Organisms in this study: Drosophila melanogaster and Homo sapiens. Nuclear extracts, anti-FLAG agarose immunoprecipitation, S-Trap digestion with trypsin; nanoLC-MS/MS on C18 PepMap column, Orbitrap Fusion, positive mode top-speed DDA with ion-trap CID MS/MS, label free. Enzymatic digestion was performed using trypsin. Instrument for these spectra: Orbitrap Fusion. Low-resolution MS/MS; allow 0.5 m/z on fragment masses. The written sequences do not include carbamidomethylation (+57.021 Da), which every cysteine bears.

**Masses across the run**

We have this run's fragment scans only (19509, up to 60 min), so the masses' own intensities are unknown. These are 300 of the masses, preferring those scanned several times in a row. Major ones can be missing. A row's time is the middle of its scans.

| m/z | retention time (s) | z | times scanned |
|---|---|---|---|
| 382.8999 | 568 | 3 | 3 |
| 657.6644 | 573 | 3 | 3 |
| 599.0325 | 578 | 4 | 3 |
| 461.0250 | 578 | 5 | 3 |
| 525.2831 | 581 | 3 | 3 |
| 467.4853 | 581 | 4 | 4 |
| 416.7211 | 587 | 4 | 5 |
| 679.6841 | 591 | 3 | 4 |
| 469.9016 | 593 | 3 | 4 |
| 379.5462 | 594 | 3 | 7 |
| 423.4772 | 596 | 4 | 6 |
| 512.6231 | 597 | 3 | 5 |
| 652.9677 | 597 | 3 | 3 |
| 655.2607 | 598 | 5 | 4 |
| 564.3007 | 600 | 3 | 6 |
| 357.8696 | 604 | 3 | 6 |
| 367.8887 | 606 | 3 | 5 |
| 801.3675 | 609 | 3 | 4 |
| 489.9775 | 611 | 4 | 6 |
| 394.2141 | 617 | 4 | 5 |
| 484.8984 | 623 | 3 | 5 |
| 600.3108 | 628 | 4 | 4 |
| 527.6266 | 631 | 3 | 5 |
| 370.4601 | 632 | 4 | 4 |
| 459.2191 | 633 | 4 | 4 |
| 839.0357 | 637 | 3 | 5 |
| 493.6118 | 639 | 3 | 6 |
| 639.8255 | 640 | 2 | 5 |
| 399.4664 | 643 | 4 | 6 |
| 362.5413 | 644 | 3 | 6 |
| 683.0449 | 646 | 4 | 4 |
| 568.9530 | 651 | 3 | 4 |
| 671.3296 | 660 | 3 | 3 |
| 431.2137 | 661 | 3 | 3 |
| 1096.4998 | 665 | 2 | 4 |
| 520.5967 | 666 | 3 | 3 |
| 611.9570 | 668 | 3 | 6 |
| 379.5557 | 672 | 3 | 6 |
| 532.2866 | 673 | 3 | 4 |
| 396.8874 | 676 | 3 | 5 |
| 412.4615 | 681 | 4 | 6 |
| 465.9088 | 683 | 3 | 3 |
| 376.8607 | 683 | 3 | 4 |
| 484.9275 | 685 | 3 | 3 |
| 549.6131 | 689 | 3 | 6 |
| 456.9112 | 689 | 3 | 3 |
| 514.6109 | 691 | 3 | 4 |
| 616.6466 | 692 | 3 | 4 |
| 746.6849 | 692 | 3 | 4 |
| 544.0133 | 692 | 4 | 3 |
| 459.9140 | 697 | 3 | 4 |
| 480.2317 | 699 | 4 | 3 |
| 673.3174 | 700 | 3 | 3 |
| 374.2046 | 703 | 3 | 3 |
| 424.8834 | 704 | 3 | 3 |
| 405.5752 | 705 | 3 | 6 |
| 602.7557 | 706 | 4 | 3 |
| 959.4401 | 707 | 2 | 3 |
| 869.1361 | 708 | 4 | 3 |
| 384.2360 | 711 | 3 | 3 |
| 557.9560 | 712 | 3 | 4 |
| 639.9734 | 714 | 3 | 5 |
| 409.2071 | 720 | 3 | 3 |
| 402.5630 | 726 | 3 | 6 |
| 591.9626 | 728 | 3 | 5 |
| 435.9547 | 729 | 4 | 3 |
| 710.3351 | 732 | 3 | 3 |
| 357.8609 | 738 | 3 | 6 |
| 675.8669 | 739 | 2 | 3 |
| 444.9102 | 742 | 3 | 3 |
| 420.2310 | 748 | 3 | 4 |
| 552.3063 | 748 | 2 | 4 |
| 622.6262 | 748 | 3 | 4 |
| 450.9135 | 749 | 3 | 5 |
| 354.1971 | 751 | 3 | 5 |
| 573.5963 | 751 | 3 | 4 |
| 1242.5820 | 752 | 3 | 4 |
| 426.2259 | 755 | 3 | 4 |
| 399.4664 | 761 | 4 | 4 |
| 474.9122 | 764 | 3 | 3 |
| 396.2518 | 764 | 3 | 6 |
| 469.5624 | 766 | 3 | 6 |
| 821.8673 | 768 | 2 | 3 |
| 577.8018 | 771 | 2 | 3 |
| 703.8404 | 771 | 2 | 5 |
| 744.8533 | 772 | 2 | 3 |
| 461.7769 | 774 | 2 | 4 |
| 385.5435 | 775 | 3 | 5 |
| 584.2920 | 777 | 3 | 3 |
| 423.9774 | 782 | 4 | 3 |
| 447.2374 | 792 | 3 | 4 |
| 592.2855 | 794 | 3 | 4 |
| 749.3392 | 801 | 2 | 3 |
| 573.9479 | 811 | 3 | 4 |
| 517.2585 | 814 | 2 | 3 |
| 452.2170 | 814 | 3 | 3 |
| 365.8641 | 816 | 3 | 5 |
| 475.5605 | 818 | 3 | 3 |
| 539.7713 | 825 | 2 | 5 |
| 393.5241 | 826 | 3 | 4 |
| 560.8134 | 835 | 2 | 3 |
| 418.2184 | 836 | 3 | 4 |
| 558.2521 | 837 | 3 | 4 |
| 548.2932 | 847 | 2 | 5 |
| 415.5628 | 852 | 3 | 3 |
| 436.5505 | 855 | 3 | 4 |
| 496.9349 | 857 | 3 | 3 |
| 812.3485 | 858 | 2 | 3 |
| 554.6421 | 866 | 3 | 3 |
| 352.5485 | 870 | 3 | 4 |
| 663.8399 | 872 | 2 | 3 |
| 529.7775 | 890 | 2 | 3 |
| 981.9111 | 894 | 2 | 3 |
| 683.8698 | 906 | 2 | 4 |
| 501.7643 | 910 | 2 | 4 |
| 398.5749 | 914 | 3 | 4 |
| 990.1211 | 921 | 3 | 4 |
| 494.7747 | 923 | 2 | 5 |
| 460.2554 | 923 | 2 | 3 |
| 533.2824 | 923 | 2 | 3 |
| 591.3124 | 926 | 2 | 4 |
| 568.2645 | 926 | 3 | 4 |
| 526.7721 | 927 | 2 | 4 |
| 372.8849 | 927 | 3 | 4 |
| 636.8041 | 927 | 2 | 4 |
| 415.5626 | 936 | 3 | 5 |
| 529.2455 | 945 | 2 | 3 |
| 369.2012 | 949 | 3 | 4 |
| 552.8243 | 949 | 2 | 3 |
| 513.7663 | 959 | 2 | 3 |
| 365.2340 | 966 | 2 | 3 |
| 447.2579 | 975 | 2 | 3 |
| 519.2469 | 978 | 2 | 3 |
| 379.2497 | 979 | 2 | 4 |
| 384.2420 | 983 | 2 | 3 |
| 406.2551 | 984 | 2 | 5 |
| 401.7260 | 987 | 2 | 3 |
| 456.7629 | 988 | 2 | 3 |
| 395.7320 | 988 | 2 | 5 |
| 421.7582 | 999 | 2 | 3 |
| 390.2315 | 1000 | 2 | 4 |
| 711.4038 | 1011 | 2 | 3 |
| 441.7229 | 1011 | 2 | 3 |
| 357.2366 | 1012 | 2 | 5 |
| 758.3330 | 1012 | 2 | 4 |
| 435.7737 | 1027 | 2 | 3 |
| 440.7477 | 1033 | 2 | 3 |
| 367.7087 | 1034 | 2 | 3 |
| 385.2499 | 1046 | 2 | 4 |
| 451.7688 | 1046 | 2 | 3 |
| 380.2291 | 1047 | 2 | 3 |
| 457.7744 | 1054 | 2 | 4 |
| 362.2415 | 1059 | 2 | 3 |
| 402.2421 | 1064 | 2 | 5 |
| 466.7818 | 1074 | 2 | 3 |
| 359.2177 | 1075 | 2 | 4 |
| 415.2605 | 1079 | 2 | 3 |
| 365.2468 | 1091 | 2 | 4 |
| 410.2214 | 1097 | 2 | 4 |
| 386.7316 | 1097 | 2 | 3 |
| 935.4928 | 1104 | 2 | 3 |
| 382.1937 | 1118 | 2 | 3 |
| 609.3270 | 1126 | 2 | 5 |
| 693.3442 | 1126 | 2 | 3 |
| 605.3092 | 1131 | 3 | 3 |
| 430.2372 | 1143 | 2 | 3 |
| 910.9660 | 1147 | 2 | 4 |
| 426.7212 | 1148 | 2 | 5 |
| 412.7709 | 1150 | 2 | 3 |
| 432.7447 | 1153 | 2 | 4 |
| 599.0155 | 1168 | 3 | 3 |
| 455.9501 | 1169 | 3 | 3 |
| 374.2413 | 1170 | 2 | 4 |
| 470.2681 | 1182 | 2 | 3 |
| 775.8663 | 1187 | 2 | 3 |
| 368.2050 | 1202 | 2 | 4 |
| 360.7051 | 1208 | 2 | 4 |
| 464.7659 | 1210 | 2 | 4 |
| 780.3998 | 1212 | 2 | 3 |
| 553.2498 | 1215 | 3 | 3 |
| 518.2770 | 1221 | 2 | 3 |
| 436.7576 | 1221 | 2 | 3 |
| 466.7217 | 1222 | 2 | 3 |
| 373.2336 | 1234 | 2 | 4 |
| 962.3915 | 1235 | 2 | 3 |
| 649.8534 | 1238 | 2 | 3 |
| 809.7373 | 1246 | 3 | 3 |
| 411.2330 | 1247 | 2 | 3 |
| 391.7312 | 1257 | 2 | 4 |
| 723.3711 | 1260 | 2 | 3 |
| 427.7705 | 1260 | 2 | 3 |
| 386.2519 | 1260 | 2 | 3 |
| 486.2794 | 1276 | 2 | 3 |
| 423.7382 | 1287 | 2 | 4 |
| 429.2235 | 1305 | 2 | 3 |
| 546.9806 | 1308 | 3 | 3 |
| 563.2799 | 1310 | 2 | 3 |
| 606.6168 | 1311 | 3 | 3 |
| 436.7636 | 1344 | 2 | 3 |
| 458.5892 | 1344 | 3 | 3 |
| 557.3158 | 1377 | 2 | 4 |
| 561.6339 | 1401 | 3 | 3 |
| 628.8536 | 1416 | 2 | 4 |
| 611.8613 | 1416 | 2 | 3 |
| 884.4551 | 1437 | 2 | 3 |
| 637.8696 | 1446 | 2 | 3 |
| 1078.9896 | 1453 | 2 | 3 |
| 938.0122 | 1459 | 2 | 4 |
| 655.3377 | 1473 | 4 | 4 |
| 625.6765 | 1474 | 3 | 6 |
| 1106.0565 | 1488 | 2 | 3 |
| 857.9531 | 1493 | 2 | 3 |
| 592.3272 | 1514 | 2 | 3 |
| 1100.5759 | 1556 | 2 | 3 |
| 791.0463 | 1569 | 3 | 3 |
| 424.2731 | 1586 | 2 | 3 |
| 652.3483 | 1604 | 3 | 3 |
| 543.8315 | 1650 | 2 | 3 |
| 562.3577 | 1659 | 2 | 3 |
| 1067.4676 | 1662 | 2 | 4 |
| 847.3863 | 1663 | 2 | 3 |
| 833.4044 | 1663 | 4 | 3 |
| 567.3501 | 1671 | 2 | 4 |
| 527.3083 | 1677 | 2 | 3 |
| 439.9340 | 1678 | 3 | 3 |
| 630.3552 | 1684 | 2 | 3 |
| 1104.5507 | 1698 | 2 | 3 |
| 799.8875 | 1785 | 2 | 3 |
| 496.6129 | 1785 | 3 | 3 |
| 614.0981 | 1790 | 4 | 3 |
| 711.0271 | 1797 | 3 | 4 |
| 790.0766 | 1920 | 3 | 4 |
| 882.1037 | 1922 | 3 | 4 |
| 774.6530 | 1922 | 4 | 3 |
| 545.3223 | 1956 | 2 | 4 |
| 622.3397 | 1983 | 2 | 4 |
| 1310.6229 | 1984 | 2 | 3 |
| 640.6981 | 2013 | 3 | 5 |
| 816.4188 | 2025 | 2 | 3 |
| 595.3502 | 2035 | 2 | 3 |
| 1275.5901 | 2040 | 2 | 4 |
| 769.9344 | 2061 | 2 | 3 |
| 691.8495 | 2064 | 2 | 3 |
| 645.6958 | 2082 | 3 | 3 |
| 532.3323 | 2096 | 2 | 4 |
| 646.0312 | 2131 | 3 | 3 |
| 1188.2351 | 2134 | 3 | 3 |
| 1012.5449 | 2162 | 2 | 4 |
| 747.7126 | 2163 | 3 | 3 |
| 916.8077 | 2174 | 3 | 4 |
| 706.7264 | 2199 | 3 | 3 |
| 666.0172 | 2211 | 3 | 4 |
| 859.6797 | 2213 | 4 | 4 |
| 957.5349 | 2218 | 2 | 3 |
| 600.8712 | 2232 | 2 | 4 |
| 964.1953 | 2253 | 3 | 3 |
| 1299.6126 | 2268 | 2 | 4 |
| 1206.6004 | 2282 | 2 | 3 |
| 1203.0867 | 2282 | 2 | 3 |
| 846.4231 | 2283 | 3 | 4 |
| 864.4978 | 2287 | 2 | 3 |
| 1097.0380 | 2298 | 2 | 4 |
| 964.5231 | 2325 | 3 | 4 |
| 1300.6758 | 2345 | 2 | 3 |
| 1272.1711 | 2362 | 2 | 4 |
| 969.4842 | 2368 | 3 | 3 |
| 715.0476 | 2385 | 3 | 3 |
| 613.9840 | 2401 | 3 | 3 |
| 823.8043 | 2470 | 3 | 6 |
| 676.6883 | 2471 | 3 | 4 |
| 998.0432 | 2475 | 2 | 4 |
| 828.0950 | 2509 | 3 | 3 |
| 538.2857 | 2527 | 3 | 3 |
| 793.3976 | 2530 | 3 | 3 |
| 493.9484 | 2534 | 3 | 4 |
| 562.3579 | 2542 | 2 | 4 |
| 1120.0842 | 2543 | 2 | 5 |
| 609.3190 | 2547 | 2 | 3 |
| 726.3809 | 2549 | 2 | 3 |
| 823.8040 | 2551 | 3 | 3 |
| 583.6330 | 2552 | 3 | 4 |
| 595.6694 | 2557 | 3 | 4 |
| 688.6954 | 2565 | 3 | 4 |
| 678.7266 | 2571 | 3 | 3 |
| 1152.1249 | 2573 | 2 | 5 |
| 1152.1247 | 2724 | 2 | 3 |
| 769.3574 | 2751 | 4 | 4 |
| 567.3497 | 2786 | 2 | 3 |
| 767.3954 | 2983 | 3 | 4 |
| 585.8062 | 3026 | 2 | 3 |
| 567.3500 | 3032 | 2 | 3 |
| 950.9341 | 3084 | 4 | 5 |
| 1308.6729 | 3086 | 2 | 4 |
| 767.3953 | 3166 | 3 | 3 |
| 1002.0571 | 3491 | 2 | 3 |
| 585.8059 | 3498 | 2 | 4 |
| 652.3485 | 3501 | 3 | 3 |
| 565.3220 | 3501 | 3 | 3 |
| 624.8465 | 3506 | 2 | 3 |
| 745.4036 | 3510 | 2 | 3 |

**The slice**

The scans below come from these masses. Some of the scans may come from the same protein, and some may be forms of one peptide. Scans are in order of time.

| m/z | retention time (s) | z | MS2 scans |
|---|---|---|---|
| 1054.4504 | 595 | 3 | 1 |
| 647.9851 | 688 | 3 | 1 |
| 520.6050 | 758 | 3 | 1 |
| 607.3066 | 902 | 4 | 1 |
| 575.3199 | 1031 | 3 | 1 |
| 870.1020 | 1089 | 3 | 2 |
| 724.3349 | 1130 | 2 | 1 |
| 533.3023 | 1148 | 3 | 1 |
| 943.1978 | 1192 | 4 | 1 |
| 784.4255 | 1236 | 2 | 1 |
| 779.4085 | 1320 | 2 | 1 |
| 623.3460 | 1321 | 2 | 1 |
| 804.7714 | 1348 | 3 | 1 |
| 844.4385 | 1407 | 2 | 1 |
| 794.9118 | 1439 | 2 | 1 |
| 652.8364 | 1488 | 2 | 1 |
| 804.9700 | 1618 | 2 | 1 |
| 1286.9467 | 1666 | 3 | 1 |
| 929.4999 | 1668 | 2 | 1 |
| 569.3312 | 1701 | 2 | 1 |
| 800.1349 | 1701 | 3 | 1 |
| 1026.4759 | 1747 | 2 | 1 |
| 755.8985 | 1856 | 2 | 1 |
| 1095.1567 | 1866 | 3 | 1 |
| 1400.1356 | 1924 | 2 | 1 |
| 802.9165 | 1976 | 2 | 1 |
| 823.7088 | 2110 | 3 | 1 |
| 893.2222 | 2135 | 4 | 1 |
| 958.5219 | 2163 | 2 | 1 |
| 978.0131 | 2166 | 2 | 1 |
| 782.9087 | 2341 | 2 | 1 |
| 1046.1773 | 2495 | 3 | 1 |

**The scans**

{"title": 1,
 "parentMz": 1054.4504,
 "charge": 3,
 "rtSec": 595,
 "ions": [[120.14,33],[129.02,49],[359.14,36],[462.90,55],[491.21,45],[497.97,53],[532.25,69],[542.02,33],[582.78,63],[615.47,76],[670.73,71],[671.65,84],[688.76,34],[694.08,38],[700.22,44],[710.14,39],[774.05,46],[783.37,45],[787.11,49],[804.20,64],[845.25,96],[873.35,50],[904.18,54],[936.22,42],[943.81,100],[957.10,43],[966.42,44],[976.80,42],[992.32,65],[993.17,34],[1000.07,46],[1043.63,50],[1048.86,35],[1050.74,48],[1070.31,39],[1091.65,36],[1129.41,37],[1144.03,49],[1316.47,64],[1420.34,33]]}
Peptide candidates: unidentified

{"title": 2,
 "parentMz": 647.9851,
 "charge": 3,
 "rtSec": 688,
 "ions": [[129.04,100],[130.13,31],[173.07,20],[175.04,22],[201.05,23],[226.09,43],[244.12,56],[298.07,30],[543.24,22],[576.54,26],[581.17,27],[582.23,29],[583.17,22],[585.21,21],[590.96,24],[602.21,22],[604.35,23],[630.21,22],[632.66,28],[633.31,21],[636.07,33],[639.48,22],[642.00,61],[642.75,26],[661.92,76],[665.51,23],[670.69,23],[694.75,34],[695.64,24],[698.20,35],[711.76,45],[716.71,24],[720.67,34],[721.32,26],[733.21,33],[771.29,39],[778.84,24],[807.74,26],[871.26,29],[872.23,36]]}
Peptide candidates:
#1 EADADTENKQEEPKLPK: very likely, 90%
Annotation:
129.04  y1-H2O
173.07  a2
201.05  b2
226.09  y2-H2O
244.12  y2
298.07  b3-H2O
582.23  y5
585.21  b6-H2O
642.00  precursor-H2O+++
670.69  y11++
721.32  y12++
778.84  y13++
871.26  y15++

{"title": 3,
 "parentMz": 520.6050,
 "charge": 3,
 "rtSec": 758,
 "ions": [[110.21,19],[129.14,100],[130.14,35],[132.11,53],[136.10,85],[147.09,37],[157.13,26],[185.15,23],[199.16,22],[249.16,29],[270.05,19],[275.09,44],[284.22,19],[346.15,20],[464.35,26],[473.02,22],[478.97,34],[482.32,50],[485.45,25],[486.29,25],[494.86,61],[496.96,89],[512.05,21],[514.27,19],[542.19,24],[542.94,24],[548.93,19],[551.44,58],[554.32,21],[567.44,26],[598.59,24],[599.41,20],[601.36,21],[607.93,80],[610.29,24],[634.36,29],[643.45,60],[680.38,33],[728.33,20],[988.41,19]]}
Peptide candidates:
#1 NCALLNTYKPTHK: near certain, 99%
Annotation:
110.21  imm. H
129.14  y1-H2O
136.10  imm. Y
147.09  y1
275.09  b2
284.22  y2
346.15  b3
464.35  y4-H2O
482.32  y4
494.86  y8++
551.44  y9++
554.32  b5-H2O
607.93  y10++
610.29  y5
634.36  y11-H2O++
643.45  y11++
988.41  y8

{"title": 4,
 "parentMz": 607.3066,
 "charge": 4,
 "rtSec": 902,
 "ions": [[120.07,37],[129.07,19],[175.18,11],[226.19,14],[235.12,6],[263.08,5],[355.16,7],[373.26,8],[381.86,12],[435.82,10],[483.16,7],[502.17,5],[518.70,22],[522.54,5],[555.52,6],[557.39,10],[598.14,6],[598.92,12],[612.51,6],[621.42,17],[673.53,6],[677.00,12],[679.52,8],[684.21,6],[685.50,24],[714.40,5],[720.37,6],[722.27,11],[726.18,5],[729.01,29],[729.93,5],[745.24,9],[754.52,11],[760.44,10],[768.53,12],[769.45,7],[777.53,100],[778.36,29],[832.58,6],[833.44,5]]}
Peptide candidates:
#1 FDKPQEQPSQQQDRPLSLER: near certain, 99%
Annotation:
120.07  imm. F
175.18  y1
235.12  a2
263.08  b2
435.82  y7++
518.70  y13+++
557.39  y9++
612.51  y10-H2O++
621.42  y10++
679.52  y17+++
685.50  y11++
714.40  y6
722.27  y18+++
729.01  y12++
745.24  b6
760.44  y19+++
768.53  y13-H2O++
777.53  y13++
832.58  y14-H2O++

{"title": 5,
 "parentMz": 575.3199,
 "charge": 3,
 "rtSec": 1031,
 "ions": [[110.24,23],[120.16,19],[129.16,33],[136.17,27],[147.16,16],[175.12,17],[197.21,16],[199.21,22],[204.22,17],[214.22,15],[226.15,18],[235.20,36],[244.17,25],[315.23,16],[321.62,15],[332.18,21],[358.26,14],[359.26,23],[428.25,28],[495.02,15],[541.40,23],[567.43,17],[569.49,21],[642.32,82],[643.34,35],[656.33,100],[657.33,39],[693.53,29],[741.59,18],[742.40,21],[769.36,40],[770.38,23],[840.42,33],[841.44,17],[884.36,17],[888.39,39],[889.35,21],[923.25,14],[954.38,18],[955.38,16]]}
Peptide candidates:
#1 RATVIDLANQPNVQGK: near certain, 99%
Annotation:
129.16  a1 or y1-H2O
147.16  y1
204.22  y2
321.62  y6++
332.18  y3
428.25  b4
541.40  b5
569.49  precursor-H2O+++
642.32  y6
643.34  y6 isotope
656.33  b6
657.33  b6 isotope
769.36  b7
770.38  y7
840.42  b8
841.44  b8 isotope
884.36  y8
954.38  b9

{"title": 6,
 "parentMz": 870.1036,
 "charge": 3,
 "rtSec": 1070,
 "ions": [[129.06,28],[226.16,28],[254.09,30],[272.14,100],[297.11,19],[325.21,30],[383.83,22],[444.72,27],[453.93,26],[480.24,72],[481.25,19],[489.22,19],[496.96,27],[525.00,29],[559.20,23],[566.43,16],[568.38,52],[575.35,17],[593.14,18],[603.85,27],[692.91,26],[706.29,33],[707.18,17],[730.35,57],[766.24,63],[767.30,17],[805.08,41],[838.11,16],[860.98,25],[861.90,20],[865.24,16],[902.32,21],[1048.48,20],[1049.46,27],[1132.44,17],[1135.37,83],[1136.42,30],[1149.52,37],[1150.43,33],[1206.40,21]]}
Peptide candidates:
#1 HNNGGLLVTAATPGVAPNSAPGDANHR: very likely, 90%
Annotation:
297.11  b6++
383.83  y7++
453.93  b9++
480.24  b5
481.25  b5 isotope
489.22  b10++
496.96  y4
525.00  b11++
568.38  y18+++ or y11++
575.35  b12++
593.14  b6
603.85  y12++
692.91  b15-H2O++
706.29  b7
707.18  b7 isotope
730.35  y15++
766.24  y7
767.30  y7 isotope
902.32  y19++
1048.48  b11
1132.44  b12-NH3
1135.37  y11
1136.42  y11 isotope
1149.52  b12
1150.43  b12 isotope
1206.40  y12

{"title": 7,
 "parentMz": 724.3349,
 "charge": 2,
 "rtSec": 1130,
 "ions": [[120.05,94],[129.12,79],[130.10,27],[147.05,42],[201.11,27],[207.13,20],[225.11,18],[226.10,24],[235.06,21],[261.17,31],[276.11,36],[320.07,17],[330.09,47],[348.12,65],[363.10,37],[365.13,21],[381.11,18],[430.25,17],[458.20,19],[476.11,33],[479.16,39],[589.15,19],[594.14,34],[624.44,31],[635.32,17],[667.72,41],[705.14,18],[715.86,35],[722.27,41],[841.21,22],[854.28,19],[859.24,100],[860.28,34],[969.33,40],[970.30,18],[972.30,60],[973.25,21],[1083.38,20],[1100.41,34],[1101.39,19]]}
Peptide candidates:
#1 [+42.0106]-ASFQIHQDMSNK: near certain, 99%
Annotation:
120.05  imm. F
129.12  y1-H2O
147.05  y1
201.11  b2
261.17  y2
320.07  a3
330.09  b3-H2O
348.12  y3 or b3
430.25  y7++
458.20  b4-H2O
476.11  b4
479.16  y4
589.15  b5
594.14  y5
624.44  y10++
667.72  y11++
705.14  y6-NH3
722.27  y6
841.21  y7-H2O
854.28  b7
859.24  y7
860.28  y7 isotope
969.33  b8
970.30  b8 isotope
972.30  y8
973.25  y8 isotope
1083.38  b9-NH3 or y9-NH3
1100.41  y9
1101.39  y9 isotope

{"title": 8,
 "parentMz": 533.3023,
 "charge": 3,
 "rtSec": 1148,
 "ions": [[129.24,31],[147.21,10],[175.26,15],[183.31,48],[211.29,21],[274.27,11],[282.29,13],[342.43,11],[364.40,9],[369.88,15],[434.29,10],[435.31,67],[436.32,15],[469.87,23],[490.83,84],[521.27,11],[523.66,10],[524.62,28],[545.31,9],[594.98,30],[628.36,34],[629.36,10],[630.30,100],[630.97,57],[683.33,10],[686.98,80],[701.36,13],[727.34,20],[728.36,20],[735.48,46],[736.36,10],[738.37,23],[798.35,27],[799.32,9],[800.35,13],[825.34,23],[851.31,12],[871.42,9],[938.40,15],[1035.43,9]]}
Peptide candidates:
#1 KVLCLSVAVGHVGMK: near certain, 99%
Annotation:
147.21  y1
364.40  y7++
434.29  y4
490.83  y14+++
628.36  y6
683.33  b6-H2O
701.36  b6
727.34  y7
735.48  y14++
798.35  y8
799.32  y8 isotope
800.35  b7
871.42  b8

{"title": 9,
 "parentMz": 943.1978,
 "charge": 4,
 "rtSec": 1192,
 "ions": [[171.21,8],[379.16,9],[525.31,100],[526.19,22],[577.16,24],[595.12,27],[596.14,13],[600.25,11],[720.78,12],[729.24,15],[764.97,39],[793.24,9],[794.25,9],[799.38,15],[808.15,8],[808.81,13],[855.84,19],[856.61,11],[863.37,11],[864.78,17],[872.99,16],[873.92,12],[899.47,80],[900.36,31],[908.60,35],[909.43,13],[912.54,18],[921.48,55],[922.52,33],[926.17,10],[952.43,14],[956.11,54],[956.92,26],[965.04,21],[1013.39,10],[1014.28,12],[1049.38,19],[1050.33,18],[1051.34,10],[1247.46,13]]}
Peptide candidates:
#1 RSTNDSQHSTQSQASLSLPPPSSEPTPPAGASYMQK: very likely, 90%
Annotation:
525.31  y10++
729.24  b13++
764.97  b14++
808.15  b15++
864.78  b16++
872.99  y17++
908.60  b17++
912.54  y18-H2O++
921.48  y18++
926.17  b8
952.43  y9
956.11  b18-H2O++
965.04  b18++
1013.39  b9 or b19++
1049.38  y10
1247.46  y12

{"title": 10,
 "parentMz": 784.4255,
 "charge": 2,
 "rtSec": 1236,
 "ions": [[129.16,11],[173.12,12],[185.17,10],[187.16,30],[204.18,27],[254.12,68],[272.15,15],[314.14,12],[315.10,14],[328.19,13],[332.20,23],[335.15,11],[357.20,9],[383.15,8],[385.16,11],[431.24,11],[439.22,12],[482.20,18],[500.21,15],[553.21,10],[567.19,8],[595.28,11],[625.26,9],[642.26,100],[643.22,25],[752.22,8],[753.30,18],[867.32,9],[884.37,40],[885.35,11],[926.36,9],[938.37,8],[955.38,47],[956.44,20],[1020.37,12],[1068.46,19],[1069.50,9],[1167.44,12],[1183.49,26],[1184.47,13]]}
Relative to scan 5, the neutral mass is about 156.10 Da lighter. Recurring here: scan 5's y2, y3, y6 and y8. Moved by the same mass: scan 5's b4 to 272.15 (b3 here), b5 to 385.16 (b4 here), b6 to 500.21 (b5 here).
Peptide candidates:
#1 ATVIDLANQPNVQGK: near certain, 99%
Annotation:
129.16  y1-H2O
173.12  b2
204.18  y2
254.12  b3-H2O
272.15  b3
314.14  y3-H2O
315.10  y3-NH3
332.20  y3
357.20  a4
385.16  b4
431.24  y4
482.20  b5-H2O
500.21  b5
595.28  b6-H2O
625.26  y6-NH3
642.26  y6
643.22  y6 isotope
752.22  y7-H2O
753.30  y7-NH3
867.32  y8-NH3
884.37  y8
885.35  y8 isotope
926.36  b9
938.37  y9-NH3
955.38  y9
956.44  y9 isotope
1068.46  y10
1069.50  y10 isotope
1183.49  y11
1184.47  y11 isotope

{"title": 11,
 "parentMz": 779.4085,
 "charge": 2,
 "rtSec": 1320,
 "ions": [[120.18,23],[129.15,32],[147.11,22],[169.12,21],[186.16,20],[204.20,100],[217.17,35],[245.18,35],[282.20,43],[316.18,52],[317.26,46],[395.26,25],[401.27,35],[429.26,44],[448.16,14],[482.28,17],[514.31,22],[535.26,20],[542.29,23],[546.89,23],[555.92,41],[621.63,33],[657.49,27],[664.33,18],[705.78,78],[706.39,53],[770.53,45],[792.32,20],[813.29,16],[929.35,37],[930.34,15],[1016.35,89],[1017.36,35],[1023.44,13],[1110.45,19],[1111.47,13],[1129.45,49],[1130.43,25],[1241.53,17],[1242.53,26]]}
Peptide candidates:
#1 FPALLSHQESMIGK: near certain, 99%
Annotation:
129.15  y1-H2O
147.11  y1
186.16  y2-H2O
204.20  y2
217.17  a2
245.18  b2
316.18  b3
401.27  a4
429.26  b4
448.16  y4
514.31  a5
535.26  y5
542.29  b5
555.92  b10++
621.63  y11++ or b11++
657.49  y12++
664.33  y6
705.78  y13++
770.53  precursor-H2O++
792.32  y7
929.35  y8
930.34  y8 isotope
1016.35  y9
1017.36  y9 isotope
1023.44  b9
1110.45  b10
1111.47  b10 isotope
1129.45  y10
1130.43  y10 isotope
1241.53  b11
1242.53  y11

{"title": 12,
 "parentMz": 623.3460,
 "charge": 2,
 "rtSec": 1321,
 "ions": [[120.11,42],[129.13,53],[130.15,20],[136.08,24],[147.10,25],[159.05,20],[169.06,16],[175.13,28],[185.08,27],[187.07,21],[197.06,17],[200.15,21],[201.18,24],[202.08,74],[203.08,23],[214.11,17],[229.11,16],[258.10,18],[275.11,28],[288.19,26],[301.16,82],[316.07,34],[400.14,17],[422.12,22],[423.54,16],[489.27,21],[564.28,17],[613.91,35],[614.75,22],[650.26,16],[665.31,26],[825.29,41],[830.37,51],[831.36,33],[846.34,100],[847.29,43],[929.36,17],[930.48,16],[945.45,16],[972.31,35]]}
Peptide candidates:
#1 SNVVPVVEQFK: very likely, 90%
Annotation:
120.11  imm. F
129.13  y1-H2O
147.10  y1
185.08  b2-NH3
202.08  b2
301.16  b3
400.14  b4
422.12  y3
613.91  precursor-H2O++
650.26  y5
846.34  y7
847.29  y7 isotope
945.45  y8

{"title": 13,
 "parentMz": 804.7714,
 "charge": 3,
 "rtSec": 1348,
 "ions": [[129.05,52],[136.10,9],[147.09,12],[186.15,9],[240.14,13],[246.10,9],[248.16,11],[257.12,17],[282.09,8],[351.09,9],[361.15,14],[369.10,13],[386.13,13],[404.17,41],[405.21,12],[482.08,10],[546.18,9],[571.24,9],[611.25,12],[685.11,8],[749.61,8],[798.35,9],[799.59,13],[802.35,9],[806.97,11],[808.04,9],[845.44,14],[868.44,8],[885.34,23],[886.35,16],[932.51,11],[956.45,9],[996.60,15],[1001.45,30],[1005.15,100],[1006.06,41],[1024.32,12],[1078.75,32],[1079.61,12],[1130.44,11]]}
Peptide candidates:
#1 AGKFPALLSHQESMIGKIEEVK: near certain, 99%
Annotation:
147.09  y1
240.14  b3-NH3
246.10  y2
257.12  b3
386.13  b4-H2O
404.17  b4
405.21  b4 isotope
749.61  b14++
802.35  y7
868.44  b9-NH3
885.34  b9
886.35  b9 isotope
956.45  y17++
1005.15  y18++
1078.75  y19++

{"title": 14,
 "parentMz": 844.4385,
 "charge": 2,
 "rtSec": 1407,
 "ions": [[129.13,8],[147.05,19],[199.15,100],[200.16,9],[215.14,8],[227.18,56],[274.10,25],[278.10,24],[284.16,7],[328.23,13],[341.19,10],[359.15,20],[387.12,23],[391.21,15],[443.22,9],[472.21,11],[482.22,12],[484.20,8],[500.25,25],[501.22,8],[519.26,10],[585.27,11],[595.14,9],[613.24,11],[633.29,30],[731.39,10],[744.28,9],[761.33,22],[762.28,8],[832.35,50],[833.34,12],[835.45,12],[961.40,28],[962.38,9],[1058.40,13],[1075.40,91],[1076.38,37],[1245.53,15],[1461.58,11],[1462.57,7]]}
Peptide candidates:
#1 IITDGINEAQNQLMK: near certain, 99%
Annotation:
129.13  y1-H2O
147.05  y1
199.15  a2
227.18  b2
278.10  y2
328.23  b3
391.21  y3
443.22  b4
472.21  a5
482.22  b5-H2O
500.25  b5
519.26  y4
585.27  a6
595.14  b6-H2O or y10++
613.24  b6
633.29  y5
731.39  y13++
744.28  y6-NH3
761.33  y6
762.28  y6 isotope
832.35  y7
833.34  y7 isotope
835.45  precursor-H2O++
961.40  y8
962.38  y8 isotope
1058.40  y9-NH3
1075.40  y9
1076.38  y9 isotope
1245.53  y11
1461.58  y13
1462.57  y13 isotope

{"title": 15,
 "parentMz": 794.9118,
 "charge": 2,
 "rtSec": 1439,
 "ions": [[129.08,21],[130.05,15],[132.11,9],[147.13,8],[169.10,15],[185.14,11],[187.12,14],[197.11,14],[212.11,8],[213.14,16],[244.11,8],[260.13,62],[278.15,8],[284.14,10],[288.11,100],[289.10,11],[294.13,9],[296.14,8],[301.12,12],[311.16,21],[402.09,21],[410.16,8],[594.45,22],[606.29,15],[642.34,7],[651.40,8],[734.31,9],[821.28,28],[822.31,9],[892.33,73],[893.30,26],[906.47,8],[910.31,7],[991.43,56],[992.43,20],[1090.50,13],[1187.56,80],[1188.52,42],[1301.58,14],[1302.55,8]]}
Peptide candidates:
#1 TWNPVVASQSQLMK: near certain, 99%
Annotation:
129.08  y1-H2O
147.13  y1
260.13  a2
278.15  y2
288.11  b2
402.09  b3
594.45  y11++
606.29  y5
642.34  y12-H2O++
651.40  y12++
734.31  y6
821.28  y7
822.31  y7 isotope
892.33  y8
893.30  y8 isotope
991.43  y9
992.43  y9 isotope
1090.50  y10
1187.56  y11
1188.52  y11 isotope
1301.58  y12
1302.55  y12 isotope

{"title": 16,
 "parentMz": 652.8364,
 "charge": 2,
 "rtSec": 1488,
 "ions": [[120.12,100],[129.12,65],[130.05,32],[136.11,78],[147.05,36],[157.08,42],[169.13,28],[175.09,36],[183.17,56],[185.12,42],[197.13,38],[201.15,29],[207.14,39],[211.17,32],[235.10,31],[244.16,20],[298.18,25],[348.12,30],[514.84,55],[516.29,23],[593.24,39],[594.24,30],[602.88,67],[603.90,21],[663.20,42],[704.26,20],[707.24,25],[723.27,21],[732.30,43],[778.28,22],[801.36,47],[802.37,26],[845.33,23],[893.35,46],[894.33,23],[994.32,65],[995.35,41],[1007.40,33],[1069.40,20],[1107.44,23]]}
Peptide candidates:
#1 SPLNSVNPFAMK: near certain, 99%
Annotation:
120.12  imm. F
129.12  y1-H2O
147.05  y1
157.08  a2
185.12  b2
298.18  b3
593.24  y5
707.24  y6
893.35  y8
894.33  y8 isotope
1007.40  y9

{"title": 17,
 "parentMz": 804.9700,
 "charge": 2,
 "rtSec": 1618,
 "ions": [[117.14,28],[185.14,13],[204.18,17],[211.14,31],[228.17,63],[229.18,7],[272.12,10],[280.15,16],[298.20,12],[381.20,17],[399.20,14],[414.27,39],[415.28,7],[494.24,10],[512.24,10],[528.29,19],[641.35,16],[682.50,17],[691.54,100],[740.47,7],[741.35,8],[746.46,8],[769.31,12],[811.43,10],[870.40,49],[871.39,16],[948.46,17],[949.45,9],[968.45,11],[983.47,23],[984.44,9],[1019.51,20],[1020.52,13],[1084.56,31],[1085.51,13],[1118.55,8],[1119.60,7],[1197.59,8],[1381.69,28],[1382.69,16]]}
Peptide candidates:
#1 VQPSLTITQLNPIGK: near certain, 99%
Annotation:
204.18  y2
211.14  b2-NH3
228.17  b2
414.27  y4
415.28  y4 isotope
528.29  y5
641.35  y6
682.50  y13-H2O++
691.54  y13++
746.46  y14-H2O++
769.31  y7
870.40  y8
871.39  y8 isotope
968.45  b9
983.47  y9
984.44  y9 isotope
1084.56  y10
1085.51  y10 isotope
1197.59  y11
1381.69  y13
1382.69  y13 isotope

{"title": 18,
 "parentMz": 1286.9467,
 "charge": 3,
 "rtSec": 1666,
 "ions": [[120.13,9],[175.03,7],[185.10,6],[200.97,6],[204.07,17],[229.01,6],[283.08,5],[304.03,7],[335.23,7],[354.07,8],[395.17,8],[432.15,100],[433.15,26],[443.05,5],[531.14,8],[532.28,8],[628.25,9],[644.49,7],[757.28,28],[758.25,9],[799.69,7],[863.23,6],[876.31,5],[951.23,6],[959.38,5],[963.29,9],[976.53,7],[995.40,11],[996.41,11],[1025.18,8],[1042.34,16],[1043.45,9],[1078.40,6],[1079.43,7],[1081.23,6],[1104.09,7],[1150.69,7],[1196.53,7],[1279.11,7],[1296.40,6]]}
Peptide candidates:
#1 AAAASAASRPSTPDITPSPLDTQENIFGESESEVPMGK: very likely, 90%
Annotation:
120.13  imm. F
204.07  y2
335.23  y3
354.07  b5-H2O
432.15  y4
433.15  y4 isotope
443.05  b6
531.14  y5
628.25  b14++
757.28  b9
758.25  b9 isotope
876.31  y8
963.29  y9
1042.34  b12
1043.45  b12 isotope
1296.40  y12

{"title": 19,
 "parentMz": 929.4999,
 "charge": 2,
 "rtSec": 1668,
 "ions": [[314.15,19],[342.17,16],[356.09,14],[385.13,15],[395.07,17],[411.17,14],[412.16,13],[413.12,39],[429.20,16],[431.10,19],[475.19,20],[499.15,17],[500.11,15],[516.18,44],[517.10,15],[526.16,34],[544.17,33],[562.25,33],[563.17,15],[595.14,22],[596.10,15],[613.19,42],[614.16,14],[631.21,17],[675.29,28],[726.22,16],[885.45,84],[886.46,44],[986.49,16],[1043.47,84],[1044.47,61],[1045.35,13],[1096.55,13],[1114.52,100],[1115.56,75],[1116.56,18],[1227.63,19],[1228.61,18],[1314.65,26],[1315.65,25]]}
Peptide candidates:
#1 SDGGGGISIAGTPILSGGTIK: near certain, 99%
Annotation:
356.09  b5-H2O
413.12  b6-H2O
431.10  b6
475.19  y5
516.18  a7
526.16  b7-H2O
544.17  b7
562.25  y6
563.17  y6 isotope
613.19  b8-H2O
614.16  b8-H2O isotope
631.21  b8
675.29  y7
726.22  b9-H2O
885.45  y9
886.46  y9 isotope
986.49  y10
1043.47  y11
1044.47  y11 isotope
1096.55  y12-H2O
1114.52  y12
1115.56  y12 isotope
1227.63  y13
1228.61  y13 isotope
1314.65  y14
1315.65  y14 isotope

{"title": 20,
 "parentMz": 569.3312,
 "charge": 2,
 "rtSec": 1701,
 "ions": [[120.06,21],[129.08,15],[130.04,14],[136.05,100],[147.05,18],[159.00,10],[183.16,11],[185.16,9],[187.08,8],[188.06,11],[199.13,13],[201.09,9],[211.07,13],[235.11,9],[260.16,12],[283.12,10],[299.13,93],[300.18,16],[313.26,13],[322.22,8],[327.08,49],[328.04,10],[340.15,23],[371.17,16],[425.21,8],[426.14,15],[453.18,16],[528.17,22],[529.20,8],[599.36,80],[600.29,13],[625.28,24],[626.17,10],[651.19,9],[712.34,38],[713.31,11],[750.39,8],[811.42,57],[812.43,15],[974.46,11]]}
Peptide candidates:
#1 YYVLPLELK: near certain, 99%
Annotation:
129.08  y1-H2O
147.05  y1
260.16  y2
299.13  a2
327.08  b2
371.17  y3-H2O
426.14  b3
599.36  y5
600.29  y5 isotope
712.34  y6
713.31  y6 isotope
811.42  y7
812.43  y7 isotope
974.46  y8

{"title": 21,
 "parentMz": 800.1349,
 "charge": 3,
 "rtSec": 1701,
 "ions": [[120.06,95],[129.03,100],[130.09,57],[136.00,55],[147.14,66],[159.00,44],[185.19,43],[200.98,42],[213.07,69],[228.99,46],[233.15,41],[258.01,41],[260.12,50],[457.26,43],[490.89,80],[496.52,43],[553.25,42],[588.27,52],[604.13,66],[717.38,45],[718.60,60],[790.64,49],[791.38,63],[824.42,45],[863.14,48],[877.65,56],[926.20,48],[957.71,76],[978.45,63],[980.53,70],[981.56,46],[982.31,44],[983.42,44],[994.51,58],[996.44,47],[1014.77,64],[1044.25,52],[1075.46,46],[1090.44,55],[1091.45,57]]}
Peptide candidates:
#1 KAASAQAPVAVPVPMPVVVPVTAAK: very likely, 90%
Annotation:
129.03  y1-H2O
136.00  b3++
147.14  y1
824.42  b9
980.53  y10
981.56  y10 isotope
994.51  b11
1091.45  b12 or b23++

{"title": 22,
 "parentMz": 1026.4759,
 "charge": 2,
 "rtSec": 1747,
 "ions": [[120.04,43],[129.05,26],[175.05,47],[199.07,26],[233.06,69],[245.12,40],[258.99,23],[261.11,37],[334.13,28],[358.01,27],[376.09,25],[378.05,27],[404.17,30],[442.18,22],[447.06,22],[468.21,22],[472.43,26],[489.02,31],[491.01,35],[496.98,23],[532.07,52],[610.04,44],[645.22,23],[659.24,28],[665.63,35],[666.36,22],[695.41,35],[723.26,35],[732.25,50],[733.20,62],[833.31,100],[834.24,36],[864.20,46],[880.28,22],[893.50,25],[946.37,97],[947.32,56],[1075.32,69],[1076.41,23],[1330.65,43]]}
Peptide candidates:
#1 LFDDEEDLEITSLQNDR: near certain, 99%
Annotation:
120.04  imm. F
175.05  y1
233.06  a2
261.11  b2
358.01  b3-H2O
376.09  b3
404.17  y3
491.01  b4
532.07  y4
645.22  y5
732.25  y6
833.31  y7
834.24  y7 isotope
864.20  b7
946.37  y8
947.32  y8 isotope
1075.32  y9
1076.41  y9 isotope

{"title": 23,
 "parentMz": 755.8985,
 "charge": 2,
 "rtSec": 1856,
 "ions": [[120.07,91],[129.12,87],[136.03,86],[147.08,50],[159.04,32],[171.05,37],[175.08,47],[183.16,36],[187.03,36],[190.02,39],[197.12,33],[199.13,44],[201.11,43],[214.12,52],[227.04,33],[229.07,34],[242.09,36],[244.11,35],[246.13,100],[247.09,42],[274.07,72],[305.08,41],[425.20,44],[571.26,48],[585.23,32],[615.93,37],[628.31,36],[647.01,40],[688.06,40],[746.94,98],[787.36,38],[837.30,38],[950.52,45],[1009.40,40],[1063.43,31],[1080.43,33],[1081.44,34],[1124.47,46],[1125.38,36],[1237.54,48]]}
Peptide candidates:
#1 QLDGFYVDLAITR: very likely, 90%
Annotation:
120.07  imm. F
136.03  imm. Y
175.08  y1
214.12  a2
242.09  b2
688.06  y6
746.94  precursor-H2O++
787.36  y7
950.52  y8

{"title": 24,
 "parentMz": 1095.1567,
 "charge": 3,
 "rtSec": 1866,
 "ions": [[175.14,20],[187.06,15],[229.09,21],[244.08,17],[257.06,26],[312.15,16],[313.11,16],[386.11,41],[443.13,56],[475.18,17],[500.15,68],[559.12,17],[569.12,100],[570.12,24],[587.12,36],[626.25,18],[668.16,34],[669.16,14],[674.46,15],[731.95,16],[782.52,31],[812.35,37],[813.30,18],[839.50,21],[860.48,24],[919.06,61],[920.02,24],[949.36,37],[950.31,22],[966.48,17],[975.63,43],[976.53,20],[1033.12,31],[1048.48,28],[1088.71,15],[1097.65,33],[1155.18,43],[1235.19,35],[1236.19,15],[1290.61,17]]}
Peptide candidates: no confident match

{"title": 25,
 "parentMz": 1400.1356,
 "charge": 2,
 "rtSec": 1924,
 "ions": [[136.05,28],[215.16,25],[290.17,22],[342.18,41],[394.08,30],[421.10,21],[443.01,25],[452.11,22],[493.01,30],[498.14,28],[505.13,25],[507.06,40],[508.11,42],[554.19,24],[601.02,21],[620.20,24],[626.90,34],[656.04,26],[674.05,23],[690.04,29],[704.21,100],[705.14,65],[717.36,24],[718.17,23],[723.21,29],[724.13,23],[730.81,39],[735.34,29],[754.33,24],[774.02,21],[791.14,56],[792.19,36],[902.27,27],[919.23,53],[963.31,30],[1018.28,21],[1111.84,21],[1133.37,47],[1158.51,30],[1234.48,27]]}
Peptide candidates:
#1 ELVDYDLDSTPMSVTDVQSPMSVDR: very likely, 90%
Annotation:
136.05  imm. Y
215.16  a2
290.17  y2
342.18  b3
620.20  b5
704.21  y6
717.36  b6-H2O
735.34  b6
791.14  y7
792.19  y7 isotope
902.27  y8-NH3
919.23  y8
963.31  b8
1018.28  y9
1133.37  y10
1234.48  y11

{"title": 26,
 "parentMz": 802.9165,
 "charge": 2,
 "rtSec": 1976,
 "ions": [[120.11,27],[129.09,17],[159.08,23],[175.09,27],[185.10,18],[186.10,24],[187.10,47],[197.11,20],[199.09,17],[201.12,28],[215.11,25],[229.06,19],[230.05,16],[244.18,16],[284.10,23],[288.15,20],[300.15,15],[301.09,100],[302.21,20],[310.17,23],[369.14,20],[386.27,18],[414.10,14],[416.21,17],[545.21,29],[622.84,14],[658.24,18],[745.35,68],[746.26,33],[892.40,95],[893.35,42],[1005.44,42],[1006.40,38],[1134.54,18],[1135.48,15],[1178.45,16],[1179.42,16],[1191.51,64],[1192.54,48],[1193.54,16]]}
Peptide candidates:
#1 ANDLGELFSLEQLR: near certain, 99%
Annotation:
120.11  imm. F
175.09  y1
186.10  b2
284.10  b3-NH3
288.15  y2
301.09  b3
414.10  b4
416.21  y3
545.21  y4
658.24  y5
745.35  y6
746.26  y6 isotope
892.40  y7
893.35  y7 isotope
1005.44  y8
1134.54  y9
1135.48  y9 isotope
1191.51  y10
1192.54  y10 isotope

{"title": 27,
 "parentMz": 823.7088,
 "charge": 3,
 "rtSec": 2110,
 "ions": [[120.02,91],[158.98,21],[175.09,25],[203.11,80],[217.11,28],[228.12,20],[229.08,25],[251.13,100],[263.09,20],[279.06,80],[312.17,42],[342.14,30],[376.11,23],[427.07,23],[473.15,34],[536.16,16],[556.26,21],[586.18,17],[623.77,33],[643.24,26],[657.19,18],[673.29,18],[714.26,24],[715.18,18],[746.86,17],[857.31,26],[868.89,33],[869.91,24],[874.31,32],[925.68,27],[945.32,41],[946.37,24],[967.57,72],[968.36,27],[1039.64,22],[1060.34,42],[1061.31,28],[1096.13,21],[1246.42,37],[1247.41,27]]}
Peptide candidates:
#1 FMLNNLEDFVWDACASHIMR: near certain, 99%
Annotation:
120.02  imm. F
158.98  imm. W
175.09  y1
251.13  a2
279.06  b2
473.15  y8++
556.26  y4
623.77  y10++
643.24  y5
673.29  y11++
714.26  y6
746.86  y12++
857.31  y7-NH3
868.89  y14++
874.31  y7
925.68  y15++
945.32  y8
946.37  y8 isotope
1039.64  y17++
1060.34  y9
1061.31  y9 isotope
1096.13  y18++
1246.42  y10
1247.41  y10 isotope

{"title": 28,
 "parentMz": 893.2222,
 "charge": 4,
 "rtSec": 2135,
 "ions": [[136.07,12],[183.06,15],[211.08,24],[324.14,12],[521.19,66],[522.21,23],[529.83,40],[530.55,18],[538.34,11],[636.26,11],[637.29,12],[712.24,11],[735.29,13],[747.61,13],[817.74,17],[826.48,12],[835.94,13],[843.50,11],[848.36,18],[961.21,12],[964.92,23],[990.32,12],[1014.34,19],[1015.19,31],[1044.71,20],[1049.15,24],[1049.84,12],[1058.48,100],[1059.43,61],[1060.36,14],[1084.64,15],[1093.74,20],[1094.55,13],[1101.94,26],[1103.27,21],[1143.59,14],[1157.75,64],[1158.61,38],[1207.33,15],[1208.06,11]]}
Peptide candidates:
#1 LKENNIMFLPDIAHEYVSAQVVPLIVDPNYK: near certain, 99%
Annotation:
136.07  imm. Y
521.19  y4
522.21  y4 isotope
529.83  y9++
636.26  y5
712.24  b6
735.29  y6
843.50  b7
848.36  y7
964.92  b16++
990.32  b8
1014.34  b17++
1049.15  b18-H2O++
1058.48  y9
1059.43  y9 isotope
1084.64  b19-H2O++
1093.74  b19++
1157.75  b20++
1207.33  b21++

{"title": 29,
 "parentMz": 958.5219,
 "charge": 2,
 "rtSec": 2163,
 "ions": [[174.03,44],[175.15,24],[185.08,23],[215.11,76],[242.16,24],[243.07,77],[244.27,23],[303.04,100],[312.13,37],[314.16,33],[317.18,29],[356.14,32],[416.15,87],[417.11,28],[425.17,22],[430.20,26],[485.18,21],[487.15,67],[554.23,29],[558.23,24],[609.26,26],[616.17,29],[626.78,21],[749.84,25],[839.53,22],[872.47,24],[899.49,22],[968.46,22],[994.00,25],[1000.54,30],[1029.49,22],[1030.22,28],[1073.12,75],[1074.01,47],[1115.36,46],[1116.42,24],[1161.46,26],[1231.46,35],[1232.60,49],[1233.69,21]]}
Peptide candidates:
#1 ELIESIACTDLLQLAVK: near certain, 99%
Annotation:
215.11  a2
243.07  b2
317.18  y3
356.14  b3
430.20  y4
485.18  b4
554.23  b5-H2O
558.23  y5
616.17  y11++
899.49  y8
1000.54  y9
1231.46  y11

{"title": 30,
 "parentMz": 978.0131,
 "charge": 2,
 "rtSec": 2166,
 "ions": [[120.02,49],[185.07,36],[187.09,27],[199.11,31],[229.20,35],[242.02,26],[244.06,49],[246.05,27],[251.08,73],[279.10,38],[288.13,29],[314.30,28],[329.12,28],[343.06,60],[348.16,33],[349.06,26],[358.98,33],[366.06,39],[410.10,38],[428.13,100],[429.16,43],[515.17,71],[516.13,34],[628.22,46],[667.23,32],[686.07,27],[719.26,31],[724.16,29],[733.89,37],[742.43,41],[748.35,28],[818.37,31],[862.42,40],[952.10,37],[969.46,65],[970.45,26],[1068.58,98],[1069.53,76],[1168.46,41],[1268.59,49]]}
Peptide candidates:
#1 MFSASYTVVDILLSPSPK: near certain, 99%
Annotation:
120.02  imm. F
244.06  y2
251.08  a2
279.10  b2
366.06  b3
428.13  y4
515.17  y5
628.22  y6
969.46  y9
970.45  y9 isotope
1068.58  y10
1069.53  y10 isotope
1268.59  y12

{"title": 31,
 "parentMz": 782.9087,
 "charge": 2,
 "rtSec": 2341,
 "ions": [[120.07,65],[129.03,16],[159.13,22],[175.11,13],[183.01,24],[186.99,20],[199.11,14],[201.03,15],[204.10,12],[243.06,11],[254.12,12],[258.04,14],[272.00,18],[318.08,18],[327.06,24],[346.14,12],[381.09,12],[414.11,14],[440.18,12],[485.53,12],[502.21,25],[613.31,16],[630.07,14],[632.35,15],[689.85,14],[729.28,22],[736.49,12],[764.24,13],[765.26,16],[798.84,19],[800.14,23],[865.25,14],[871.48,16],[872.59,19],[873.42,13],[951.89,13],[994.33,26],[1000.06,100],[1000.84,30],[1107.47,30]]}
Peptide candidates:
#1 DAASILETFDLLEK: near certain, 99%
Annotation:
120.07  imm. F
129.03  y1-H2O
186.99  b2
258.04  b3
327.06  b4-H2O
440.18  b5-H2O
502.21  y4
689.85  y12++
764.24  y6
865.25  y7
994.33  y8
1107.47  y9

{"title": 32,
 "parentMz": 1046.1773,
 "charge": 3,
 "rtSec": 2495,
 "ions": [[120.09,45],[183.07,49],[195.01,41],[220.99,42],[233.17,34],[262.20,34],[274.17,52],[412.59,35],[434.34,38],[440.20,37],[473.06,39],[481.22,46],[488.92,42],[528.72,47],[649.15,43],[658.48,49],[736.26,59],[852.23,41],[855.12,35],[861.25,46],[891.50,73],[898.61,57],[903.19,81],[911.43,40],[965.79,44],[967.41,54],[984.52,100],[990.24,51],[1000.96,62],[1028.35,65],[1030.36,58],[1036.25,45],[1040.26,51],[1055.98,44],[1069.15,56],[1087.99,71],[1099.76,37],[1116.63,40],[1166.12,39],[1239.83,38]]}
Peptide candidates: no peptide assigned

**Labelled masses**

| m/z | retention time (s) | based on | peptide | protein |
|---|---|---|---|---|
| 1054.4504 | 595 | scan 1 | no label | - |
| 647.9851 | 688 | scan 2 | EADADTENKQEEPKLPK | RH42110p (Q7JX95) |
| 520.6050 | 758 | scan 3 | NCALLNTYKPTHK | Sap130 |
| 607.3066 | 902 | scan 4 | FDKPQEQPSQQQDRPLSLER | SD09402p (Q8T3I6) |
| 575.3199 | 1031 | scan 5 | RATVIDLANQPNVQGK | Sap130 |
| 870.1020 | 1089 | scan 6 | HNNGGLLVTAATPGVAPNSAPGDANHR | Sap130 |
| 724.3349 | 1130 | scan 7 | [+42.0106]-ASFQIHQDMSNK | CycA |
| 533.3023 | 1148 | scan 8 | KVLCLSVAVGHVGMK | RpL10Ab |
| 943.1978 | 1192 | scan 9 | RSTNDSQHSTQSQASLSLPPPSSEPTPPAGASYMQK | Sap130 |
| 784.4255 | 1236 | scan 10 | ATVIDLANQPNVQGK | Sap130 |
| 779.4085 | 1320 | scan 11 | FPALLSHQESMIGK | RpL10Ab |
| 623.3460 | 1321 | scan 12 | SNVVPVVEQFK | CycA |
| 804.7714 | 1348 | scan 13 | AGKFPALLSHQESMIGKIEEVK | RpL10Ab |
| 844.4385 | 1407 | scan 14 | IITDGINEAQNQLMK | Sap130 |
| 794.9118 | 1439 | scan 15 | TWNPVVASQSQLMK | Sap130 |
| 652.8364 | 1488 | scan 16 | SPLNSVNPFAMK | Ctf4 |
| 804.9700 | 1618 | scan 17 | VQPSLTITQLNPIGK | Sap130 |
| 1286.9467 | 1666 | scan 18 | AAAASAASRPSTPDITPSPLDTQENIFGESESEVPMGK | Ctf4 |
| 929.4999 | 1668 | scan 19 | SDGGGGISIAGTPILSGGTIK | Sap130 |
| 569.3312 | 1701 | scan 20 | YYVLPLELK | Lint-1 |
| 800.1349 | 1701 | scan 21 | KAASAQAPVAVPVPMPVVVPVTAAK | SD09402p (Q8T3I6) |
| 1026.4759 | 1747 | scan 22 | LFDDEEDLEITSLQNDR | Lint-1 |
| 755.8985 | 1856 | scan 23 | QLDGFYVDLAITR | RH42110p (Q7JX95) |
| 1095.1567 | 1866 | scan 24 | no label | - |
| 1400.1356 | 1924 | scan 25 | ELVDYDLDSTPMSVTDVQSPMSVDR | CycA |
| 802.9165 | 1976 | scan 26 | ANDLGELFSLEQLR | SD09402p (Q8T3I6) |
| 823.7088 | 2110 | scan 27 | FMLNNLEDFVWDACASHIMR | RH42110p (Q7JX95) |
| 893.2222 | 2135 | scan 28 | LKENNIMFLPDIAHEYVSAQVVPLIVDPNYK | Lint-1 |
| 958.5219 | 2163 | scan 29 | ELIESIACTDLLQLAVK | Ctf4 |
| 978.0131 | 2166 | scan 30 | MFSASYTVVDILLSPSPK | SD09402p (Q8T3I6) |
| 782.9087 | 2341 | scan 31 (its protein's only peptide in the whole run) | DAASILETFDLLEK | Snrnp59 (rests on one peptide) |
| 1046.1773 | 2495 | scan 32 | no label | - |

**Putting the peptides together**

- Scans 2, 23 and 27: 3 peptides of RH42110p (Dmel\CG11123, Q7JX95, Drosophila melanogaster). These scans cover residues 192-211, 340-356 and 563-575 of its 665 residues.
- Scans 3, 5, 6, 9, 10, 14, 15, 17 and 19: 9 peptides of Sin3A-associated protein 130, isoform A (Sap130, Q9XZ09, Drosophila melanogaster). These scans cover residues 38-58, 479-493, 607-620, 985-1047, 1072-1084, 1103-1118 and 1178-1192 of its 1219 residues.
- Scans 4, 21, 26 and 30: 4 peptides of SD09402p (CG7879, Q8T3I6, Drosophila melanogaster). These scans cover residues 88-112, 495-512, 712-725 and 828-847 of its 984 residues.
- Scans 7, 12 and 25: 3 peptides of G2/mitotic-specific cyclin-A (CycA, P14785, Drosophila melanogaster). These scans cover residues 2-13, 87-97 and 136-160 of its 491 residues.
- Scans 8, 11 and 13: 3 peptides of Large ribosomal subunit protein uL1 (RpL10Ab, Q9VTP4, Drosophila melanogaster). These scans cover residues 131-152 and 161-175 of its 217 residues.
- Scans 16, 18 and 29: 3 peptides of Chromosome transmission fidelity 4 (Ctf4, Q494K2, Drosophila melanogaster). These scans cover residues 721-737, 821-858 and 864-875 of its 895 residues.
- Scans 20, 22 and 28: 3 peptides of GM06687p (Lint-1, Q95S76, Drosophila melanogaster). These scans cover residues 20-28, 99-129 and 292-308 of its 602 residues.